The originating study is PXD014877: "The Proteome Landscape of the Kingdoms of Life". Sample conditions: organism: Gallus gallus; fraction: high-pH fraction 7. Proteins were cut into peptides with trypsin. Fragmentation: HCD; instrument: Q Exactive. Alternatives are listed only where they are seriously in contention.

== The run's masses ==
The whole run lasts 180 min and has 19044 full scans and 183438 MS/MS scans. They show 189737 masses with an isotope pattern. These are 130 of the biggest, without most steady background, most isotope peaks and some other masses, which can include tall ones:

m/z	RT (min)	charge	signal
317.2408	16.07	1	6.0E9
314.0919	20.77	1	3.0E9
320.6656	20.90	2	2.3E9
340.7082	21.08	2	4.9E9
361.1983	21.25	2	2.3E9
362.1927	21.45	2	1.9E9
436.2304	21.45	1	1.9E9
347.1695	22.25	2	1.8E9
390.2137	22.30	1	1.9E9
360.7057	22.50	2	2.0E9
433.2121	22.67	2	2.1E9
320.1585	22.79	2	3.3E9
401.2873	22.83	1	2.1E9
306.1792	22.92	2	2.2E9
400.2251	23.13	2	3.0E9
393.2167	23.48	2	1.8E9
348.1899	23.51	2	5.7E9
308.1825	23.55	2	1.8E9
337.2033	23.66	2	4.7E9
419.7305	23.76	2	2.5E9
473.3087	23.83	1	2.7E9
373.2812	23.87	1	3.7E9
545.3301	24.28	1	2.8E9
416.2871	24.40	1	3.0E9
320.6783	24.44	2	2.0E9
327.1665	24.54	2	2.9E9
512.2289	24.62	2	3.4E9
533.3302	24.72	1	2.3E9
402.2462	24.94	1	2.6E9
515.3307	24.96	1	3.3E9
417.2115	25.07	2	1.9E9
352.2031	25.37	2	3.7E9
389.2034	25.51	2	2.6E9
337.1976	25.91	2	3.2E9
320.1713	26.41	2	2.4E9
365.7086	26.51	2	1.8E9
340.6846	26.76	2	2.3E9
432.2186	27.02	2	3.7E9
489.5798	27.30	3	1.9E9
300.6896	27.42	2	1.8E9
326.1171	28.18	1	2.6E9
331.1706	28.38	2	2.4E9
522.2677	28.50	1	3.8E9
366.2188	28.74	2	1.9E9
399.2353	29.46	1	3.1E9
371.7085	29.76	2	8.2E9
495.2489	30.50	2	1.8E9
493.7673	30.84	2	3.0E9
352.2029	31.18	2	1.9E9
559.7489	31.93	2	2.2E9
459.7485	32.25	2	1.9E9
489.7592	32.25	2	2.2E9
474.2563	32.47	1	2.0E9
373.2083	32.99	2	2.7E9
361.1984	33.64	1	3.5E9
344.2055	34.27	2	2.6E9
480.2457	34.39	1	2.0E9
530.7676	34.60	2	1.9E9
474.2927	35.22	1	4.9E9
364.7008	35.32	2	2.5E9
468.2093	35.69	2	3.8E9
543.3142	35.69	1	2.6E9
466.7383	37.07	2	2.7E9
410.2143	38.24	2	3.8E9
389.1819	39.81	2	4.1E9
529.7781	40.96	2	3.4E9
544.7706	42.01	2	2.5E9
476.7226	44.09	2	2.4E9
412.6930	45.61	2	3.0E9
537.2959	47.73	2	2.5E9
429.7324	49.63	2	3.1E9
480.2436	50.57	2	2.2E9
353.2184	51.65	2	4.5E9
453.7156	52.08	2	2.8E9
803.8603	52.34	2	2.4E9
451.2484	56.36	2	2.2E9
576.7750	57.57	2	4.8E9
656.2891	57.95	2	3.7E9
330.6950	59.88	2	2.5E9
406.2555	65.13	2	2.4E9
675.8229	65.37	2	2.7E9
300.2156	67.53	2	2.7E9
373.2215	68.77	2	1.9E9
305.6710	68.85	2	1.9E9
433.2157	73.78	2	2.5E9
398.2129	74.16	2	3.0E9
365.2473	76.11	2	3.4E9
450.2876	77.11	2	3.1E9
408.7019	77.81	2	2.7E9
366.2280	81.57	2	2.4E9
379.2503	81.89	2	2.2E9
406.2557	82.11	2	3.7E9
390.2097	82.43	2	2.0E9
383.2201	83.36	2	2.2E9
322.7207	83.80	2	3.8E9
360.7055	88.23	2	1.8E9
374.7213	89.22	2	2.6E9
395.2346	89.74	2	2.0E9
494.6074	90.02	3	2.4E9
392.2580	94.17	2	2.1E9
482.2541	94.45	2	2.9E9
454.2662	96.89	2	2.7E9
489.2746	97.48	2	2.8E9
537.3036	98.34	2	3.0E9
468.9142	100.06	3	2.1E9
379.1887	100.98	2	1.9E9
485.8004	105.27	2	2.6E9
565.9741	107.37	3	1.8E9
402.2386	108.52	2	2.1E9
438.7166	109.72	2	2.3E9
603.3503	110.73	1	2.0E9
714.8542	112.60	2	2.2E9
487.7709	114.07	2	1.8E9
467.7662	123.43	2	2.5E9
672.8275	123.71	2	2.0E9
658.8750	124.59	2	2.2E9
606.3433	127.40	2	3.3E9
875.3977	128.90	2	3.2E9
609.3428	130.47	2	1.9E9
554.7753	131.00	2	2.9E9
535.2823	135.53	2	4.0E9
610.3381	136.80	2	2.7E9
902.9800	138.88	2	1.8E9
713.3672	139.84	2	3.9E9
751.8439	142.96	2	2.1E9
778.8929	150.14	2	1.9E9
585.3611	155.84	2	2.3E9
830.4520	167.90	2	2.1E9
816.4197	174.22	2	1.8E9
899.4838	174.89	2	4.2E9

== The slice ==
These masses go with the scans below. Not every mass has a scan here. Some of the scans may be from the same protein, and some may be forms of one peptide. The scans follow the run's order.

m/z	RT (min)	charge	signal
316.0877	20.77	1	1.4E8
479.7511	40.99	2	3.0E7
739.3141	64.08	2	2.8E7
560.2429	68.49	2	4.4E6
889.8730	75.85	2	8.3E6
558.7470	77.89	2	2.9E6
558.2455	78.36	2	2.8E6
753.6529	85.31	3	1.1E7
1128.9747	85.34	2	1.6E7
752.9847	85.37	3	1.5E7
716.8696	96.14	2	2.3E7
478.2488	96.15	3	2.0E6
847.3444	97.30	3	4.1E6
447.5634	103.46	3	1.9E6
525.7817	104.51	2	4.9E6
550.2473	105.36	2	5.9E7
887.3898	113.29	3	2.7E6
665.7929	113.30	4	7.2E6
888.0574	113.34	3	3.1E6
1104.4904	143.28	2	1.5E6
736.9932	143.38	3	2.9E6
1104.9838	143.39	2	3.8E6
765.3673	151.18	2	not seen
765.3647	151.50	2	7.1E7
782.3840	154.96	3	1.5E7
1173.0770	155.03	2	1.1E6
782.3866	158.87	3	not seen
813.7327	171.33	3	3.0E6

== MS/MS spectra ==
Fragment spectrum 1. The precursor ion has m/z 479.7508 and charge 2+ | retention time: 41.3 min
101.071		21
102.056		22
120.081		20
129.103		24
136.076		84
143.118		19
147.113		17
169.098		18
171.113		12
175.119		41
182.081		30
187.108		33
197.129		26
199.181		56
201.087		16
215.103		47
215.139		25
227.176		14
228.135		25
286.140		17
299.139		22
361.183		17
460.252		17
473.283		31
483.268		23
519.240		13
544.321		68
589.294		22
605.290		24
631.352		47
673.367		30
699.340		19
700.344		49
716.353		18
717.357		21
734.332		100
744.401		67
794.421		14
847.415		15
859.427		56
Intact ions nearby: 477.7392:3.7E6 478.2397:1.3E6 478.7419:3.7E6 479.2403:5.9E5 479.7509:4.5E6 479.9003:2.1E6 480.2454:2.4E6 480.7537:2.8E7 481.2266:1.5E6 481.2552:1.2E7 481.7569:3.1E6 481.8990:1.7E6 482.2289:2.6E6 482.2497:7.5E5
Plausible peptides: {"VDAEAAVQR": "99%"}
Protein: Deoxynucleotidyltransferase terminal interacting protein 2 (DNTTIP2, A0A8V0ZY18)
What each peak is: Imm-Q (101.071), Imm-E (102.056), y1 (175.119), a2 (187.108), b2 (215.103), b3 (286.140), y4 (473.283), y5 (544.321), y6 (673.367), y7 (744.401), y8 (859.427)

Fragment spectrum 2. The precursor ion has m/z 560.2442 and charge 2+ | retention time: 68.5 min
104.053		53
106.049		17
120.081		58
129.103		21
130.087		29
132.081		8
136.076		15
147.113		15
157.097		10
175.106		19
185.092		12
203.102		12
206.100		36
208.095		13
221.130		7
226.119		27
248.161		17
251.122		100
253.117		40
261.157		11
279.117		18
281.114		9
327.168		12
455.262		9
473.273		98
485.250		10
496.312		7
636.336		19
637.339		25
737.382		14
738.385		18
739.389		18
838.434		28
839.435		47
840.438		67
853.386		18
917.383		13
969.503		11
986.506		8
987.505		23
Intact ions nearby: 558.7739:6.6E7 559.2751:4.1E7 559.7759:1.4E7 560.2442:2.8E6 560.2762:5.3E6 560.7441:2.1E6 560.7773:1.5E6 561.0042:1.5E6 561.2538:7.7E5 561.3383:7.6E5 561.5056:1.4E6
Plausible peptides: unknown

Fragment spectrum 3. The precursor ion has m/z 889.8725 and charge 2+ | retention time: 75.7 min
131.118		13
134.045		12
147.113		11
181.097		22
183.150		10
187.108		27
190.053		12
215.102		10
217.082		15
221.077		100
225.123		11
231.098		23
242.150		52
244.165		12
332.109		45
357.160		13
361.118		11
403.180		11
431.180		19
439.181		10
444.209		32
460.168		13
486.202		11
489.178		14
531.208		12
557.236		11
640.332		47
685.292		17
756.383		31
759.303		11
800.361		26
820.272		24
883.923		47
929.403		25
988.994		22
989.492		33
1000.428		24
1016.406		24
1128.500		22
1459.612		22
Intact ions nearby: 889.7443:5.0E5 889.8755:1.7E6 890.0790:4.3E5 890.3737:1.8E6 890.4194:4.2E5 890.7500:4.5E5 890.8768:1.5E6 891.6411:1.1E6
Plausible peptides: {"LQSDPVC[Carbamidomethyl]EAQSEDVSD": "99%"}
Protein: Deoxynucleotidyltransferase terminal interacting protein 2 (DNTTIP2, A0A8V0ZY18)
What each peak is: y1 (134.045), internal VS (187.108), internal DV (215.102), internal SE (217.082), y2 (221.077), b2-NH3 (225.123), b2 (242.150), internal SED (332.109), internal PVC[Carbamidomethyl] (357.160), internal C[Carbamidomethyl]EA (361.118), internal SEDV (431.180), b4 (444.209), internal QSED (460.168), internal PVC[Carbamidomethyl]E (486.202), internal C[Carbamidomethyl]EAQ (489.178), internal PVC[Carbamidomethyl]EA (557.236), b6 (640.332), b7 (800.361), b8 (929.403), b10 (1128.500), b13 (1459.612)

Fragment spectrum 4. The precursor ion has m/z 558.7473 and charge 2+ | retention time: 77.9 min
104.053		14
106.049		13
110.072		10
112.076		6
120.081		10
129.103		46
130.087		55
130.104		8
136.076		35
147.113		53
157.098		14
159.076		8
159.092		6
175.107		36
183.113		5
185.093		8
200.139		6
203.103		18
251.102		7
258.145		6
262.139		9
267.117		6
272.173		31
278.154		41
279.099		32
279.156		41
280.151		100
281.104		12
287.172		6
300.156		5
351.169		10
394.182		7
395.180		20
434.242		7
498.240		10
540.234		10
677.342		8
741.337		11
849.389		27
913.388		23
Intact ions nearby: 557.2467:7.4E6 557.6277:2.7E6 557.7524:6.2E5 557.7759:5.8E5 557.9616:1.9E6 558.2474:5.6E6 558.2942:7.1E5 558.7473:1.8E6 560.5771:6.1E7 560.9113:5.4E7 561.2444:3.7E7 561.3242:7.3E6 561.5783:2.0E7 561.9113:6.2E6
Plausible peptides: {"TTGDGWFGM[Oxidation]K with an M+1 precursor": "99%"}
Protein: Deoxynucleotidyltransferase terminal interacting protein 2 (DNTTIP2, A0A8V0ZY18)
What each peak is: Imm-M (104.053), Imm-F (120.081), y1-H2O (129.103), y1-NH3 (130.087), y1-H2O isotope (130.104), y1 (147.113), Imm-W (159.092), a2 (175.107), b2-H2O (185.093), b2 (203.103), y3-CH4SO (287.172), y3 (351.169), y4-CH4SO (434.242), y4 (498.240), y6-CH4SO (677.342), y6 (741.337), y8-CH4SO (849.389), y8 (913.388)

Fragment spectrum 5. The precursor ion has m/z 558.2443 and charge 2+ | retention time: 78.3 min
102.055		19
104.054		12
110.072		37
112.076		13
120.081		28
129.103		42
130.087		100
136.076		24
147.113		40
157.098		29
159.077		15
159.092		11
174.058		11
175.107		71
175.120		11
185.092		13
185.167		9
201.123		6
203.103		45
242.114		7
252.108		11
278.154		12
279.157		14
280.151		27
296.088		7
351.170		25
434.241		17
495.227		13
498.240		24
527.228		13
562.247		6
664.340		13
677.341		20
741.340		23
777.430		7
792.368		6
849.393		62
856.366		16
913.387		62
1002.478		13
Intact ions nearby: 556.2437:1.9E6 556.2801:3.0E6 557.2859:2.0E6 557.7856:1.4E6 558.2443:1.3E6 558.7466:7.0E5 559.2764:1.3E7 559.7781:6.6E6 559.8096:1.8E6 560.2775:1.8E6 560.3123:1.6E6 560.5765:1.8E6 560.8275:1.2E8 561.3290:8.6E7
Plausible peptides: {"TTGDGWFGM[Oxidation]K": "99%"}
Protein: Deoxynucleotidyltransferase terminal interacting protein 2 (DNTTIP2, A0A8V0ZY18)
What each peak is: Imm-M (104.054), Imm-F (120.081), y1-H2O (129.103), y1-NH3 (130.087), y1 (147.113), internal TG (159.077), Imm-W (159.092), a2 (175.107), b2-H2O (185.092), b2 (203.103), b3-H2O (242.114), y3 (351.170), y4-CH4SO (434.241), y4 (498.240), y6-CH4SO (677.341), y6 (741.340), y7-CH4SO (792.368), y8-CH4SO (849.393), y7 (856.366), y8 (913.387)

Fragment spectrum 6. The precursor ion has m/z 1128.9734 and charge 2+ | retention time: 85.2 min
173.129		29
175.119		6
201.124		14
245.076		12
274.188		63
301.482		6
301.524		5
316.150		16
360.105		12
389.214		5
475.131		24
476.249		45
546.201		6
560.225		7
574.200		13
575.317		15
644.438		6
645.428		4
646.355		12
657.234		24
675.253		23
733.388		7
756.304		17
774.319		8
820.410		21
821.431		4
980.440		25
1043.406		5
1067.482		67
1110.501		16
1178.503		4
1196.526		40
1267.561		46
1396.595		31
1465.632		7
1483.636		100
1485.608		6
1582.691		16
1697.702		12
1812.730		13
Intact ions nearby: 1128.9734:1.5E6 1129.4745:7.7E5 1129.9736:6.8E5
Plausible peptides: {"TVDEDDVSEAESC[Carbamidomethyl]SSAVSDVR": "99%"}
Protein: Deoxynucleotidyltransferase terminal interacting protein 2 (DNTTIP2, A0A8V0ZY18)
What each peak is: a2 (173.129), y1 (175.119), b2 (201.124), internal DE (245.076), y2 (274.188), b3 (316.150), internal DED (360.105), y3 (389.214), internal DEDD (475.131), y4 (476.249), b5 (560.225), y5 (575.317), y6 (646.355), b6-H2O (657.234), b6 (675.253), y7 (733.388), b7-H2O (756.304), b7 (774.319), y8 (820.410), y9 (980.440), b10-H2O (1043.406), y10 (1067.482), y11-H2O (1178.503), y11 (1196.526), y12 (1267.561), y13 (1396.595), y14-H2O (1465.632), y14 (1483.636), y15 (1582.691), y16 (1697.702), y17 (1812.730)

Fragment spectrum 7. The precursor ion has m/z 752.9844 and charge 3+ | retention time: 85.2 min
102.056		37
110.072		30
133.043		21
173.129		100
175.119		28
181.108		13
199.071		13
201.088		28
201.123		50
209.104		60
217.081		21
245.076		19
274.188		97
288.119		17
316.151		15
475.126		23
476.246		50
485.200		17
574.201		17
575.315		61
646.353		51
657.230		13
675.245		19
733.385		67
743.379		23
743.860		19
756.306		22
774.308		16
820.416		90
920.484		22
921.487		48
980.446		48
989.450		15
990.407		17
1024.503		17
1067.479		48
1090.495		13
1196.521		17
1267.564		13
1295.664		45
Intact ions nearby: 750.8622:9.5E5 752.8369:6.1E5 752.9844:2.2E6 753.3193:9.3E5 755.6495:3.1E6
Same neutral mass as scan 6, at another charge and at about the same time. Recurring here: that scan's y5, y6, y7, y8, y9, y10, y11 and y12.
Plausible peptides: {"TVDEDDVSEAESC[Carbamidomethyl]SSAVSDVR": "99%"}
Protein: Deoxynucleotidyltransferase terminal interacting protein 2 (DNTTIP2, A0A8V0ZY18)
What each peak is: Imm-E (102.056), Imm-C(cam) (133.043), a2 (173.129), y1 (175.119), internal SE-H2O (199.071), internal EA (201.088), b2 (201.123), internal SE (217.081), internal DE (245.076), y2 (274.188), internal SEA (288.119), b3 (316.151), y4 (476.246), y5 (575.315), y6 (646.353), b6-H2O (657.230), b6 (675.245), y7 (733.385), b7-H2O (756.306), y8 (820.416), y9 (980.446), y10 (1067.479), y11 (1196.521), y12 (1267.564)

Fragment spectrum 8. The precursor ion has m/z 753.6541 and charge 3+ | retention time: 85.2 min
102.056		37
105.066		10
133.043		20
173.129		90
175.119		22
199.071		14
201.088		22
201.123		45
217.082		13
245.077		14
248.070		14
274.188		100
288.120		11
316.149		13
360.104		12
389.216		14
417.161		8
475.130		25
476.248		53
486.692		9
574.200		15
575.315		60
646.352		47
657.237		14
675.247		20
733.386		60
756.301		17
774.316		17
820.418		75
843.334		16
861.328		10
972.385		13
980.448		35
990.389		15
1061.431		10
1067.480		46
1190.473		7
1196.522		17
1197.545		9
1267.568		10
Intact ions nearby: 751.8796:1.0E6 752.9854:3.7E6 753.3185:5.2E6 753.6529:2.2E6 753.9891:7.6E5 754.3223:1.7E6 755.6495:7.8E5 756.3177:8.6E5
Plausible peptides: {"TVDEDDVSEAESC[Carbamidomethyl]SSAVSDVR with an M+2 precursor": "99%"}
Protein: Deoxynucleotidyltransferase terminal interacting protein 2 (DNTTIP2, A0A8V0ZY18)
What each peak is: Imm-E (102.056), Imm-C(cam) (133.043), a2 (173.129), y1 (175.119), internal SE-H2O (199.071), internal EA (201.088), b2 (201.123), internal SE (217.082), internal DE (245.077), internal SC[Carbamidomethyl] (248.070), y2 (274.188), internal SEA (288.120), b3 (316.149), internal DED (360.104), y3 (389.216), internal DDVS (417.161), internal DEDD (475.130), y4 (476.248), y5 (575.315), y6 (646.352), b6-H2O (657.237), b6 (675.247), y7 (733.386), b7-H2O (756.301), b7 (774.316), y8 (820.418), b8-H2O (843.334), b9-H2O (972.385), y9 (980.448), b9 (990.389), b10 (1061.431), y10 (1067.480), b11 (1190.473), y11 (1196.522), y12 (1267.568)

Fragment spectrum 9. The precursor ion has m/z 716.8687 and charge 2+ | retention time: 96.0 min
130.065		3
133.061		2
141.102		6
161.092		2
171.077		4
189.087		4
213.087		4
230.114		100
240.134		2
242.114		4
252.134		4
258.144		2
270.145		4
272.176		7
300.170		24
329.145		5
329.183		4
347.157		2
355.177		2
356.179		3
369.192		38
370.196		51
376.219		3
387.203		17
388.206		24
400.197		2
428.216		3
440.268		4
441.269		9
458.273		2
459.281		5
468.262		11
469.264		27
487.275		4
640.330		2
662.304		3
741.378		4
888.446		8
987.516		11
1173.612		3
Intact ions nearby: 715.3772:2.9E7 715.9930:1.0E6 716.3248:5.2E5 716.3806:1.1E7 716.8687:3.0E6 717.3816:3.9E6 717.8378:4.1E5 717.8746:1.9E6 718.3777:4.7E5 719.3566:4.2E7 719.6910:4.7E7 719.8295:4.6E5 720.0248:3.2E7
Plausible peptides: {"TSASVVFTTYTQK": "90%"}
Protein: Golgi to ER traffic protein 4 (GET4, F1NE90)
What each peak is: a2 (161.092), b2-H2O (171.077), b2 (189.087), b3-H2O (242.114), y2-NH3 (258.144), b4-H2O (329.145), b4 (347.157), y3 (376.219), b5-H2O (428.216), y5 (640.330), y6 (741.378), y7 (888.446), y8 (987.516), y10 (1173.612)

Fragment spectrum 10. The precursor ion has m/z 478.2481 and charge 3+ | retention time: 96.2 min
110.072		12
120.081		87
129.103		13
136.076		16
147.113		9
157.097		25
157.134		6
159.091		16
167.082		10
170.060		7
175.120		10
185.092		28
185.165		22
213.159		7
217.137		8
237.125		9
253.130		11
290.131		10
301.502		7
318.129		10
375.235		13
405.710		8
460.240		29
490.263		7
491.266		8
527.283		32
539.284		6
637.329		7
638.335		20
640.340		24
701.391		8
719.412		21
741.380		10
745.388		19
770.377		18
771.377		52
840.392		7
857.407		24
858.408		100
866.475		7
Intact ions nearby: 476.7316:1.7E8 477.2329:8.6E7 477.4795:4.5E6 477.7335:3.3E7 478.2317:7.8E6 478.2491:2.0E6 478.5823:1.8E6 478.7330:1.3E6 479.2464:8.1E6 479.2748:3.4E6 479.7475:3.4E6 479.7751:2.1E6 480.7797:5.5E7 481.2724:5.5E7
Plausible peptides: {"TSASVVFTTYTQK": "90%"}
Protein: Golgi to ER traffic protein 4 (GET4, F1NE90)
What each peak is: Imm-F (120.081), y1-H2O (129.103), Imm-Y (136.076), y1 (147.113), b6-H2O (527.283), y4 (539.284), y5 (640.340), y6 (741.380)

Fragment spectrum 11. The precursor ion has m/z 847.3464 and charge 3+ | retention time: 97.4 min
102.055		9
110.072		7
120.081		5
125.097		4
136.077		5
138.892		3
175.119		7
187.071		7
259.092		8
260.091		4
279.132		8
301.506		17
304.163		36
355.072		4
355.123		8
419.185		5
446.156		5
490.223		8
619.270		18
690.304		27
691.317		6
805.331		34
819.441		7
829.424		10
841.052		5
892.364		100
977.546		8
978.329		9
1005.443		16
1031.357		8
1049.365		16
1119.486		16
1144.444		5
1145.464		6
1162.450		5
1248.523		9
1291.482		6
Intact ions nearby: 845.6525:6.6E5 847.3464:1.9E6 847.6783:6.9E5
Plausible peptides: {"DGSGESENSDAIEENLSDAEADER with an M+1 precursor": "99%"}
Protein: Deoxynucleotidyltransferase terminal interacting protein 2 (DNTTIP2, A0A8V0ZY18)
What each peak is: Imm-E (102.055), y1 (175.119), internal GE (187.071), internal EE (259.092), b3 (260.091), y2 (304.163), y3 (419.185), b5 (446.156), y4 (490.223), y5 (619.270), y6 (690.304), y7 (805.331), y8 (892.364), b10 (978.329), y9 (1005.443), b11-H2O (1031.357), b11 (1049.365), y10 (1119.486), b12-H2O (1144.444), b12 (1162.450), y11 (1248.523), b13 (1291.482)

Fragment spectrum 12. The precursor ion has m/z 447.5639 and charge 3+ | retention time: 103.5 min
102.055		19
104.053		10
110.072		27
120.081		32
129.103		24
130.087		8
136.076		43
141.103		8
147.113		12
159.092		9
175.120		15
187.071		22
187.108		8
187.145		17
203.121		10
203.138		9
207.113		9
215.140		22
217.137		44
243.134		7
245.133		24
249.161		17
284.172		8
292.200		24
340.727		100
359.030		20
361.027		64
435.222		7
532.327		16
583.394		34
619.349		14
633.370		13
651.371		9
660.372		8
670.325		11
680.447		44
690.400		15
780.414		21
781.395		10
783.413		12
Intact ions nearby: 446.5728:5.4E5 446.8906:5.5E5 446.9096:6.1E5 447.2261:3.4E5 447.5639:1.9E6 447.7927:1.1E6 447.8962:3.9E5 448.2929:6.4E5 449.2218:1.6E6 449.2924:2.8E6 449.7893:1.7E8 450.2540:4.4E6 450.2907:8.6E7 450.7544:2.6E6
Plausible peptides: {"NNVMVIEAWHK": "90%"}
Protein: C2 domain containing 3 centriole elongation regulator (C2CD3, A0A8V0XG06)
What each peak is: Imm-E (102.055), Imm-M (104.053), Imm-H (110.072), y1-H2O (129.103), y1-NH3 (130.087), y1 (147.113), Imm-W (159.092), y2 (284.172), y5 (670.325), y6 (783.413)

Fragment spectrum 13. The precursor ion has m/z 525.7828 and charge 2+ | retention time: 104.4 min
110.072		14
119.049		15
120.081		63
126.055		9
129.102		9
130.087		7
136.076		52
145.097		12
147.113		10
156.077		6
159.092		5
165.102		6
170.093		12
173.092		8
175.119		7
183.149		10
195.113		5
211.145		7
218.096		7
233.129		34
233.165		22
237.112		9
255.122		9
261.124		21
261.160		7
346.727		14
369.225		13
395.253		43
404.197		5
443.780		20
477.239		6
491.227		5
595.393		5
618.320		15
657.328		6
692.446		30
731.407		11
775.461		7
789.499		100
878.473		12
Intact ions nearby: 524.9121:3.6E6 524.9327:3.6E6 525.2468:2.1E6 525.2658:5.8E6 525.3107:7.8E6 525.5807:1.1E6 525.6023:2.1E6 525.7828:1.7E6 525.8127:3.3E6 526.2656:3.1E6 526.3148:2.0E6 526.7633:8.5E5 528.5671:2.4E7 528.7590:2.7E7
Plausible peptides: {"TAFLNELSR": "99%"}
Protein: Deoxynucleotidyltransferase terminal interacting protein 2 (DNTTIP2, A0A8V0ZY18)
What each peak is: Imm-F (120.081), a2 (145.097), b2 (173.092), y1 (175.119), y5 (618.320), y6 (731.407), y7 (878.473)

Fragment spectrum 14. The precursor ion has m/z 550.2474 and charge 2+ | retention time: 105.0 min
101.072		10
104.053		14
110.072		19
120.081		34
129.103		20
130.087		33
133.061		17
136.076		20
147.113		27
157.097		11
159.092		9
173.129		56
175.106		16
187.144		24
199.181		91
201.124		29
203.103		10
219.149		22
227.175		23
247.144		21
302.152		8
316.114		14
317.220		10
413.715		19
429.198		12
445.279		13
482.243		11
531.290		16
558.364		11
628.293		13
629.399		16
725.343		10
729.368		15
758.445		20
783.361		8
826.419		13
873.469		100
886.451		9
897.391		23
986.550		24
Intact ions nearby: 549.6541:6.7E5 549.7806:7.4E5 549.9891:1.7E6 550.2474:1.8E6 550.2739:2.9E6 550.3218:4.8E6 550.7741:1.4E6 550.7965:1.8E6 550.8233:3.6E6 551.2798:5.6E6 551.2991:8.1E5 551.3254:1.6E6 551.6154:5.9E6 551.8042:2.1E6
Relative to scan 5, this peptide measures about 15.99 Da lighter. Shared peaks include scan 5's b2 and y1. Moved by the same mass: scan 5's y4 to 482.243, y6 to 725.343, y8 to 897.391.
Plausible peptides: {"TTGDGWFGMK": "90%"}
Protein: Deoxynucleotidyltransferase terminal interacting protein 2 (DNTTIP2, A0A8V0ZY18)
What each peak is: Imm-M (104.053), Imm-F (120.081), y1-H2O (129.103), y1-NH3 (130.087), y1 (147.113), Imm-W (159.092), a2 (175.106), b2 (203.103), y4 (482.243), y6 (725.343), y8 (897.391)
Probably co-isolated: LLDEAIQAVK (2+), giving b2 (227.175), y3 (317.220), y4 (445.279), y5 (558.364), y6 (629.399), y7 (758.445), y8 (873.469), y9 (986.550)

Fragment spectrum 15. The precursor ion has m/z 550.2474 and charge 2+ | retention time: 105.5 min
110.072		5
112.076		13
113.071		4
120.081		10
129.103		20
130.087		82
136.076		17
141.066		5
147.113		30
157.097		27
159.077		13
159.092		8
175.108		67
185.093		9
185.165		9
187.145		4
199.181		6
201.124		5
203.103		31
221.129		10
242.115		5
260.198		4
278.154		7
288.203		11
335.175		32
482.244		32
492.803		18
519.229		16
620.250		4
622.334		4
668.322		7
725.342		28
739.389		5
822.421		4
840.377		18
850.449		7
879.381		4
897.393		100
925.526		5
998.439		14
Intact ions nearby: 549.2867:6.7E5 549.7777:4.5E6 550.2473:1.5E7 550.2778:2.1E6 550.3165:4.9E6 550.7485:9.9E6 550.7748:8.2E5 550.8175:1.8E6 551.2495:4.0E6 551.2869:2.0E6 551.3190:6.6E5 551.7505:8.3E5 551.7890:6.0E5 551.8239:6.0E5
Same precursor as scan 14. Shared peaks include scan 14's b2, y1, y4, y6 and y8.
Plausible peptides: {"TTGDGWFGMK": "99%"}
Protein: Deoxynucleotidyltransferase terminal interacting protein 2 (DNTTIP2, A0A8V0ZY18)
What each peak is: Imm-F (120.081), y1-H2O (129.103), y1-NH3 (130.087), internal TG-H2O (141.066), y1 (147.113), internal TG (159.077), Imm-W (159.092), a2 (175.108), b2-H2O (185.093), b2 (203.103), b3-H2O (242.115), y2 (278.154), y3 (335.175), y4 (482.244), y5 (668.322), y6 (725.342), y7 (840.377), y8-H2O (879.381), y8 (897.393), y9 (998.439)

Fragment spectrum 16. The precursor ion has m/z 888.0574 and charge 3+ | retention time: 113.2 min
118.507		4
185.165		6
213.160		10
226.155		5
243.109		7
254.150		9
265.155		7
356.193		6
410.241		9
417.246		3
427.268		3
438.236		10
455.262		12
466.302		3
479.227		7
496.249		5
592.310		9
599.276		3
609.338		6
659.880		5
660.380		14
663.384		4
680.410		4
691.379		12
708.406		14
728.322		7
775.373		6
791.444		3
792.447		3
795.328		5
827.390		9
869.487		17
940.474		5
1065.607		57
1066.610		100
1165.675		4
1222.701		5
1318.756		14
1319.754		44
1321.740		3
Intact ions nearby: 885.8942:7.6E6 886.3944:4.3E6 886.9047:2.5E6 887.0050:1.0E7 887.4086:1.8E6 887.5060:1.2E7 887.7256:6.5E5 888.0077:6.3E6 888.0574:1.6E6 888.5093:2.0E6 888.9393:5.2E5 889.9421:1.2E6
Plausible peptides: {"YHFLHSTDGEGC[Carbamidomethyl]ANMLVEYSSSR with an M+2 precursor": "60%", "anything else": "40%"}
Protein: Golgi to ER traffic protein 4 (GET4, F1NE90), if the peptide is right
What each peak is: y5 (599.276), y6 (728.322), b14^2 (795.328), y7 (827.390), y8 (940.474)

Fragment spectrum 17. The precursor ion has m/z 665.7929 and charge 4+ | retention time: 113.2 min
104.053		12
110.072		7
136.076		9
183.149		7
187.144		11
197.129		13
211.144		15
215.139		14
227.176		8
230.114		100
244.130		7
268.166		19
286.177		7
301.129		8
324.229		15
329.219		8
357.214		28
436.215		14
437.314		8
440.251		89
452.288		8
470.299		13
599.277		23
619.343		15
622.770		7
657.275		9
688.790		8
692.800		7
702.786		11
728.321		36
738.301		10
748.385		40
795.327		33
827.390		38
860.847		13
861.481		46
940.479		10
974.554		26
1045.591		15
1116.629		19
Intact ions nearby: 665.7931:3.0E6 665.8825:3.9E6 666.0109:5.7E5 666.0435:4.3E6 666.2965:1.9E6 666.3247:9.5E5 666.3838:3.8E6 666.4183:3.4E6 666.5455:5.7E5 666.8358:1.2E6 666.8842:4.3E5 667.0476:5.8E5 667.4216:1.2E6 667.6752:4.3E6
Plausible peptides: {"YHFLHSTDGEGC[Carbamidomethyl]ANMLVEYSSSR": "90%"}
Protein: Golgi to ER traffic protein 4 (GET4, F1NE90)
What each peak is: Imm-M (104.053), Imm-H (110.072), Imm-Y (136.076), b2 (301.129), y4 (436.215), y5 (599.277), b11^2 (622.770), b12^2 (702.786), y6 (728.321), b13^2 (738.301), b14^2 (795.327), y7 (827.390), b15^2 (860.847), y8 (940.479)
Probably co-isolated: LTAALLESTANVK (2+), giving b2 (215.139), b3 (286.177), b4 (357.214), b5 (470.299), y6 (619.343), y7 (748.385), y9 (974.554), y10 (1045.591), y11 (1116.629)

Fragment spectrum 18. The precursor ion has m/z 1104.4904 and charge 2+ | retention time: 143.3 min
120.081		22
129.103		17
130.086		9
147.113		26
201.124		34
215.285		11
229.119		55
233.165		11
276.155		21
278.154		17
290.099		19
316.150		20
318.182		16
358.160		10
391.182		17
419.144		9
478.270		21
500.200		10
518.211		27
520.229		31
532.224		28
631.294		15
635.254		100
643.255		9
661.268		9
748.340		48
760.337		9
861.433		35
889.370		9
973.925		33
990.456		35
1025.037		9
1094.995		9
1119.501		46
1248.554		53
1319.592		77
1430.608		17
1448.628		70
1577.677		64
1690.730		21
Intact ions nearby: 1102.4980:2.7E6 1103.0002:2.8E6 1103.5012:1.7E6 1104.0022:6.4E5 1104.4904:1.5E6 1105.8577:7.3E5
Plausible peptides: {"VESSDLEEAEEELIDEDEK": "90%"}
Protein: Deoxynucleotidyltransferase terminal interacting protein 2 (DNTTIP2, A0A8V0ZY18)
What each peak is: y1-H2O (129.103), y1-NH3 (130.086), y1 (147.113), a2 (201.124), b2 (229.119), y2 (276.155), internal SSD (290.099), b3 (316.150), internal DLE (358.160), y3 (391.182), internal ESSD (419.144), b5-H2O (500.200), b5 (518.211), y4 (520.229), b6 (631.294), y5 (635.254), y6 (748.340), b7 (760.337), y7 (861.433), b8 (889.370), y8 (990.456), y9 (1119.501), y10 (1248.554), y11 (1319.592), y12-H2O (1430.608), y12 (1448.628), y13 (1577.677), y14 (1690.730)

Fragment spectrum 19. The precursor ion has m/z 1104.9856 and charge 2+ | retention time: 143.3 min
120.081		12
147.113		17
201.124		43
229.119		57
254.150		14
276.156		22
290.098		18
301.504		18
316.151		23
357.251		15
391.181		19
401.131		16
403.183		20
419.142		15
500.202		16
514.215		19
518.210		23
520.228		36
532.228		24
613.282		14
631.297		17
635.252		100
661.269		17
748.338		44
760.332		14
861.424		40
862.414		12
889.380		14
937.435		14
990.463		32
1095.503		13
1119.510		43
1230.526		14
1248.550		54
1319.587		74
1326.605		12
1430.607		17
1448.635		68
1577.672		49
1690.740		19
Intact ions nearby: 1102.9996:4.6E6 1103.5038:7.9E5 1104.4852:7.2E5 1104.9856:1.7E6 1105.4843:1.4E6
Plausible peptides: {"VESSDLEEAEEELIDEDEK with an M+1 precursor": "99%"}
Protein: Deoxynucleotidyltransferase terminal interacting protein 2 (DNTTIP2, A0A8V0ZY18)
What each peak is: y1 (147.113), a2 (201.124), b2 (229.119), y2 (276.156), internal SSD (290.098), b3 (316.151), y3 (391.181), b4 (403.183), internal ESSD (419.142), b5-H2O (500.202), b5 (518.210), y4 (520.228), b6-H2O (613.282), b6 (631.297), y5 (635.252), y6 (748.338), b7 (760.332), y7 (861.424), b8 (889.380), y8 (990.463), y9 (1119.510), y10 (1248.550), y11 (1319.587), y12-H2O (1430.607), y12 (1448.635), y13 (1577.672), y14 (1690.740)

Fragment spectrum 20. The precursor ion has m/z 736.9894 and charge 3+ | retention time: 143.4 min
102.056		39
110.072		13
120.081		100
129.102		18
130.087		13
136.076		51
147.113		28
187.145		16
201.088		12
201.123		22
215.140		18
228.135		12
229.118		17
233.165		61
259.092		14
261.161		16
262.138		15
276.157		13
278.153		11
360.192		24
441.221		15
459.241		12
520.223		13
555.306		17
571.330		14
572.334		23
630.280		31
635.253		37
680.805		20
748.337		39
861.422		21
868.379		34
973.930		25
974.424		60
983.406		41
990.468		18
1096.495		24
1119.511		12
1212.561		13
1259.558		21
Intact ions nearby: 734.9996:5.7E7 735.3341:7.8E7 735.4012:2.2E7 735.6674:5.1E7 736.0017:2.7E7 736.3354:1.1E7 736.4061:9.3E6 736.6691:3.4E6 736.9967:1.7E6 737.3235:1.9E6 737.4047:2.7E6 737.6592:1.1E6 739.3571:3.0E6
Plausible peptides: {"VESSDLEEAEEELIDEDEK with an M+1 precursor": "99%"}
Protein: Deoxynucleotidyltransferase terminal interacting protein 2 (DNTTIP2, A0A8V0ZY18)
What each peak is: Imm-E (102.056), y1-H2O (129.102), y1-NH3 (130.087), y1 (147.113), a2 (201.123), b2 (229.118), y2 (276.157), y4 (520.223), y5 (635.253), y6 (748.337), y7 (861.422), y8 (990.468), y9 (1119.511)

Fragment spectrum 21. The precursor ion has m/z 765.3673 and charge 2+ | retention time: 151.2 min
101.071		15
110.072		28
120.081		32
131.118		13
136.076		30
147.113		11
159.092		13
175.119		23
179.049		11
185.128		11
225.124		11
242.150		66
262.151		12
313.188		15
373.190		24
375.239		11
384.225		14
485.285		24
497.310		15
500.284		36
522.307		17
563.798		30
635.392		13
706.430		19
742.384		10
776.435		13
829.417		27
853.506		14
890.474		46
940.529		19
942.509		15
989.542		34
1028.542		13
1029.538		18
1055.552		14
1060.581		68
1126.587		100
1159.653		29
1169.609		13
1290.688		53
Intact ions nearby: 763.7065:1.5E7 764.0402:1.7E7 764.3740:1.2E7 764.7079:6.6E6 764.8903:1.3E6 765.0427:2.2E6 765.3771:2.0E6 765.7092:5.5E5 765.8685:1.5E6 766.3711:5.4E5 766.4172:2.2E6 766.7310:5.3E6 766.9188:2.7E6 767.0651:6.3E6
Plausible peptides: {"SSGENDSFALFLSR": "99%"}
Protein: Deoxynucleotidyltransferase terminal interacting protein 2 (DNTTIP2, A0A8V0ZY18)
What each peak is: Imm-F (120.081), y1 (175.119), y2 (262.151), y3 (375.239), y4 (522.307), y5 (635.392), y6 (706.430), y7 (853.506), y8 (940.529), y9 (1055.552), y10 (1169.609)

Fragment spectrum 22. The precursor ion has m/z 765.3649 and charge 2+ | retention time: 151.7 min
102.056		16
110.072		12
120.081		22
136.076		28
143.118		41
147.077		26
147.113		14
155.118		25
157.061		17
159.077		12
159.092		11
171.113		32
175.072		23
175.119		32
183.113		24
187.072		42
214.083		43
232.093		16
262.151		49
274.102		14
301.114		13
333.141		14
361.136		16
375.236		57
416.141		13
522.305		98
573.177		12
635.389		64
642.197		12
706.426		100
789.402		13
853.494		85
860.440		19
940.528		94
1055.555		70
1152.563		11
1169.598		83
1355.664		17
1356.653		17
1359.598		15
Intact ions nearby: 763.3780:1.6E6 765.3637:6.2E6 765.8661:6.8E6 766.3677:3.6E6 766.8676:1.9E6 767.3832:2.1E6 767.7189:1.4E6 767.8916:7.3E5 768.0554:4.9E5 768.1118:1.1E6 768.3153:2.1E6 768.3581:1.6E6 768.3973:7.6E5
The same precursor as scan 21. The peaks in common include that scan's y3, y4, y5, y6, y7, y8, y9 and y10.
Plausible peptides: {"SSGENDSFALFLSR": "99%"}
Protein: Deoxynucleotidyltransferase terminal interacting protein 2 (DNTTIP2, A0A8V0ZY18)
What each peak is: Imm-E (102.056), Imm-F (120.081), a2 (147.077), b2-H2O (157.061), internal GE-CO (159.077), b2 (175.072), y1 (175.119), internal GE (187.072), b3-H2O (214.083), b3 (232.093), y2 (262.151), internal SGE (274.102), internal GEN (301.114), a4 (333.141), b4 (361.136), y3 (375.236), internal GEND (416.141), y4 (522.305), b6-NH3 (573.177), y5 (635.389), y6 (706.426), y7 (853.494), y8 (940.528), y9 (1055.555), y10-NH3 (1152.563), y10 (1169.598), y12 (1355.664)

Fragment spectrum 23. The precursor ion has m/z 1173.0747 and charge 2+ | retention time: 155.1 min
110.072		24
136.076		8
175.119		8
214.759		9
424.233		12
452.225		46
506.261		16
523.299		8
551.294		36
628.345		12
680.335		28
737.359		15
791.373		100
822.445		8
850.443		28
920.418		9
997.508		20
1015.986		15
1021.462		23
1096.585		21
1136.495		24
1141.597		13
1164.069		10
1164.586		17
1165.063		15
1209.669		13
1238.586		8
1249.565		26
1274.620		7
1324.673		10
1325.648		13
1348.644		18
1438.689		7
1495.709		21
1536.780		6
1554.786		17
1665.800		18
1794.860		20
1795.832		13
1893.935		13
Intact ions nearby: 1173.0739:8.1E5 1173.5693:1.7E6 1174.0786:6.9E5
Plausible peptides: {"NSLHVEGLFVIDTEPGMGSSQK": "99%"}
Protein: Deoxynucleotidyltransferase terminal interacting protein 2 (DNTTIP2, A0A8V0ZY18)
What each peak is: Imm-H (110.072), a4 (424.233), b4 (452.225), y5 (506.261), a5 (523.299), b5 (551.294), b6 (680.335), b7 (737.359), y8 (791.373), a8 (822.445), b8 (850.443), y9 (920.418), b9 (997.508), y19^2 (1015.986), y10 (1021.462), b10 (1096.585), y11 (1136.495), parent-H2O^2 (1164.069), b11 (1209.669), y12 (1249.565), b12 (1324.673), y13 (1348.644), y14 (1495.709), b14-H2O (1536.780), b14 (1554.786), y16 (1665.800), y17 (1794.860), y18 (1893.935)

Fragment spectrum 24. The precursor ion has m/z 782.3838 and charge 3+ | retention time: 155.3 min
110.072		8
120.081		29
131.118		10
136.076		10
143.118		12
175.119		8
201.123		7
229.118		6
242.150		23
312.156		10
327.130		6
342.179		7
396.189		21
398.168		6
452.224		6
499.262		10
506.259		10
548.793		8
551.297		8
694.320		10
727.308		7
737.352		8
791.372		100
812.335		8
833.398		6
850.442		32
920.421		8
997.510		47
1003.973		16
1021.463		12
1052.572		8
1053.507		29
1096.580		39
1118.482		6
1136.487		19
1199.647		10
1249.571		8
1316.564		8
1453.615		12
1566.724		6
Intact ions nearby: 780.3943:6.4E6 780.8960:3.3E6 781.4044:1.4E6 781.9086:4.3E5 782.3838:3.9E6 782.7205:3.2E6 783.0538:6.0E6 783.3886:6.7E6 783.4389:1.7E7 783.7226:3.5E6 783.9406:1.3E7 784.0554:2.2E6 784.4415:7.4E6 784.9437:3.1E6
The same neutral mass as scan 23, at another charge and at about the same time. Shared peaks include scan 23's b9, b10, y5, y8, y9, y10, y11 and y12.
Plausible peptides: {"NSLHVEGLFVIDTEPGMGSSQK": "99%"}
Protein: Deoxynucleotidyltransferase terminal interacting protein 2 (DNTTIP2, A0A8V0ZY18)
What each peak is: Imm-H (110.072), Imm-F (120.081), internal SL (201.123), internal VE (229.118), y8^2 (396.189), b4 (452.224), b9^2 (499.262), y5 (506.259), b10^2 (548.793), b5 (551.297), y7 (694.320), b7 (737.352), y8 (791.372), b8 (850.442), y9 (920.421), b9 (997.510), y10 (1021.463), b10 (1096.580), y11-H2O (1118.482), y11 (1136.487), y12 (1249.571)

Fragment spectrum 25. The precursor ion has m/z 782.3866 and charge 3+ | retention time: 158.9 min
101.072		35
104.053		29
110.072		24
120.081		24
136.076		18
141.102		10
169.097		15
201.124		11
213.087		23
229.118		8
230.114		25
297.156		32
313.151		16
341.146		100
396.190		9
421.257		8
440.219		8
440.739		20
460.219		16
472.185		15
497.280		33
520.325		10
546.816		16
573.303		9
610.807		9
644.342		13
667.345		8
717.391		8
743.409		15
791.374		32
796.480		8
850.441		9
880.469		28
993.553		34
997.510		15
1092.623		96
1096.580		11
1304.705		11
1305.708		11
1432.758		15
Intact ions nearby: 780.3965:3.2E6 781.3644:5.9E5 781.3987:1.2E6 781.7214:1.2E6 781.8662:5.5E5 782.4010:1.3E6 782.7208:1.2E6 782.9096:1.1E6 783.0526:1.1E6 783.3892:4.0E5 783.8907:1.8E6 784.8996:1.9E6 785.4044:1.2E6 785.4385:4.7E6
Same neutral mass as scan 23, at another charge, but 4 min later. Recurring here: that scan's b8, b9, b10 and y8.
Plausible peptides: {"NSLHVEGLFVIDTEPGMGSSQK": "60%", "anything else": "40%"}
Protein: Deoxynucleotidyltransferase terminal interacting protein 2 (DNTTIP2, A0A8V0ZY18), if the peptide is right
What each peak is: Imm-Q (101.072), Imm-M (104.053), Imm-H (110.072), Imm-F (120.081), b3-H2O (297.156), y8^2 (396.190), y8 (791.374), b8 (850.441), b9 (997.510), b10 (1096.580)

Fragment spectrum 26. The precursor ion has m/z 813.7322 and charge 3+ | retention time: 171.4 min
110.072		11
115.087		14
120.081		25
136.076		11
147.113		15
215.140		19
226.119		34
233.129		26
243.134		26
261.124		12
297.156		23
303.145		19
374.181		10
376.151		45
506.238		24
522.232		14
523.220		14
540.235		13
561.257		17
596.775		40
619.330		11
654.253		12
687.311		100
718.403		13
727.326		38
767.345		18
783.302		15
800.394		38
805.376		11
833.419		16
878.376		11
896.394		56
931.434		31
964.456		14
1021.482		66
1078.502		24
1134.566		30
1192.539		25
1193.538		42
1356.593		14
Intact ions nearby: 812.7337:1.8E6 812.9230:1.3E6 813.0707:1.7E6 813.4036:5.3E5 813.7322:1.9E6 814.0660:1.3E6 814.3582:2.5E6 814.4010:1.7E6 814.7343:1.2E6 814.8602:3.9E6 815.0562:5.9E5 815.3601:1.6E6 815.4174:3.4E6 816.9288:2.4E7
Plausible peptides: {"[Acetyl]-SVQHEC[Carbamidomethyl]IPQAILGMDVIC[Carbamidomethyl]QAK": "99%"}
Protein: RNA helicase (A0A3B6A2S9, Triticum aestivum)
What each peak is: Imm-H (110.072), y1 (147.113), internal PQA (297.156), y4 (506.238), b9^2 (561.257), b10^2 (596.775), y5 (619.330), y7 (833.419), b7-H2O (878.376), b7 (896.394), y8 (964.456), y9 (1021.482), y10 (1134.566), b10 (1192.539)

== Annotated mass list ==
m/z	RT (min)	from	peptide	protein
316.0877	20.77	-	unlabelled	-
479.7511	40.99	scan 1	VDAEAAVQR	DNTTIP2
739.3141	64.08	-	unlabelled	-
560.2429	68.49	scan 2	unlabelled	-
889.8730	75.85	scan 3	LQSDPVC[Carbamidomethyl]EAQSEDVSD	DNTTIP2
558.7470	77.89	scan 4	TTGDGWFGM[Oxidation]K with an M+1 precursor	DNTTIP2
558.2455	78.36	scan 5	TTGDGWFGM[Oxidation]K	DNTTIP2
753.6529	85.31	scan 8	TVDEDDVSEAESC[Carbamidomethyl]SSAVSDVR with an M+2 precursor	DNTTIP2
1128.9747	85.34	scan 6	TVDEDDVSEAESC[Carbamidomethyl]SSAVSDVR	DNTTIP2
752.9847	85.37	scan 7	TVDEDDVSEAESC[Carbamidomethyl]SSAVSDVR	DNTTIP2
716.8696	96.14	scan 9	TSASVVFTTYTQK	GET4
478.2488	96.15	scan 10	TSASVVFTTYTQK	GET4
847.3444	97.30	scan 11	DGSGESENSDAIEENLSDAEADER with an M+1 precursor	DNTTIP2
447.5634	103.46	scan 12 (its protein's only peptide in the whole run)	NNVMVIEAWHK	C2CD3 (rests on one peptide)
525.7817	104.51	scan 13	TAFLNELSR	DNTTIP2
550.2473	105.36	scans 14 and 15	TTGDGWFGMK	DNTTIP2
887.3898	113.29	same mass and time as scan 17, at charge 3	YHFLHSTDGEGC[Carbamidomethyl]ANMLVEYSSSR	GET4
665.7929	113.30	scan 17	YHFLHSTDGEGC[Carbamidomethyl]ANMLVEYSSSR	GET4
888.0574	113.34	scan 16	YHFLHSTDGEGC[Carbamidomethyl]ANMLVEYSSSR with an M+2 precursor (uncertain)	GET4, if the peptide is right
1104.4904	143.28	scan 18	VESSDLEEAEEELIDEDEK	DNTTIP2
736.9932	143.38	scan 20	VESSDLEEAEEELIDEDEK with an M+1 precursor	DNTTIP2
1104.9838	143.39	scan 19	VESSDLEEAEEELIDEDEK with an M+1 precursor	DNTTIP2
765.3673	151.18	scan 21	SSGENDSFALFLSR	DNTTIP2
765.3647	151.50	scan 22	SSGENDSFALFLSR	DNTTIP2
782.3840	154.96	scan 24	NSLHVEGLFVIDTEPGMGSSQK	DNTTIP2
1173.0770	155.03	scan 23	NSLHVEGLFVIDTEPGMGSSQK	DNTTIP2
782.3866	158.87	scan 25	NSLHVEGLFVIDTEPGMGSSQK (uncertain)	DNTTIP2, if the peptide is right
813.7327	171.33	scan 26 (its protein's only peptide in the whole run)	[Acetyl]-SVQHEC[Carbamidomethyl]IPQAILGMDVIC[Carbamidomethyl]QAK	RNA helicase (A0A3B6A2S9) (rests on one peptide)

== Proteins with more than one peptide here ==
- Scans 1, 3, 4, 5, 6, 7, 8, 11, 13, 14, 15, 18, 19, 20, 21, 22, 23 and 24: 9 peptides of Deoxynucleotidyltransferase terminal interacting protein 2 (DNTTIP2, A0A8V0ZY18). These scans cover residues 150-179, 196-211, 404-412, 477-514, 525-546, 568-586 and 682-691 of its 798 residues. Scan 25 may belong here too.
- Scans 9, 10 and 17: 2 peptides of Golgi to ER traffic protein 4 (GET4, F1NE90). These scans cover residues 164-186 and 210-222 of its 327 residues. Scan 16 may belong here too.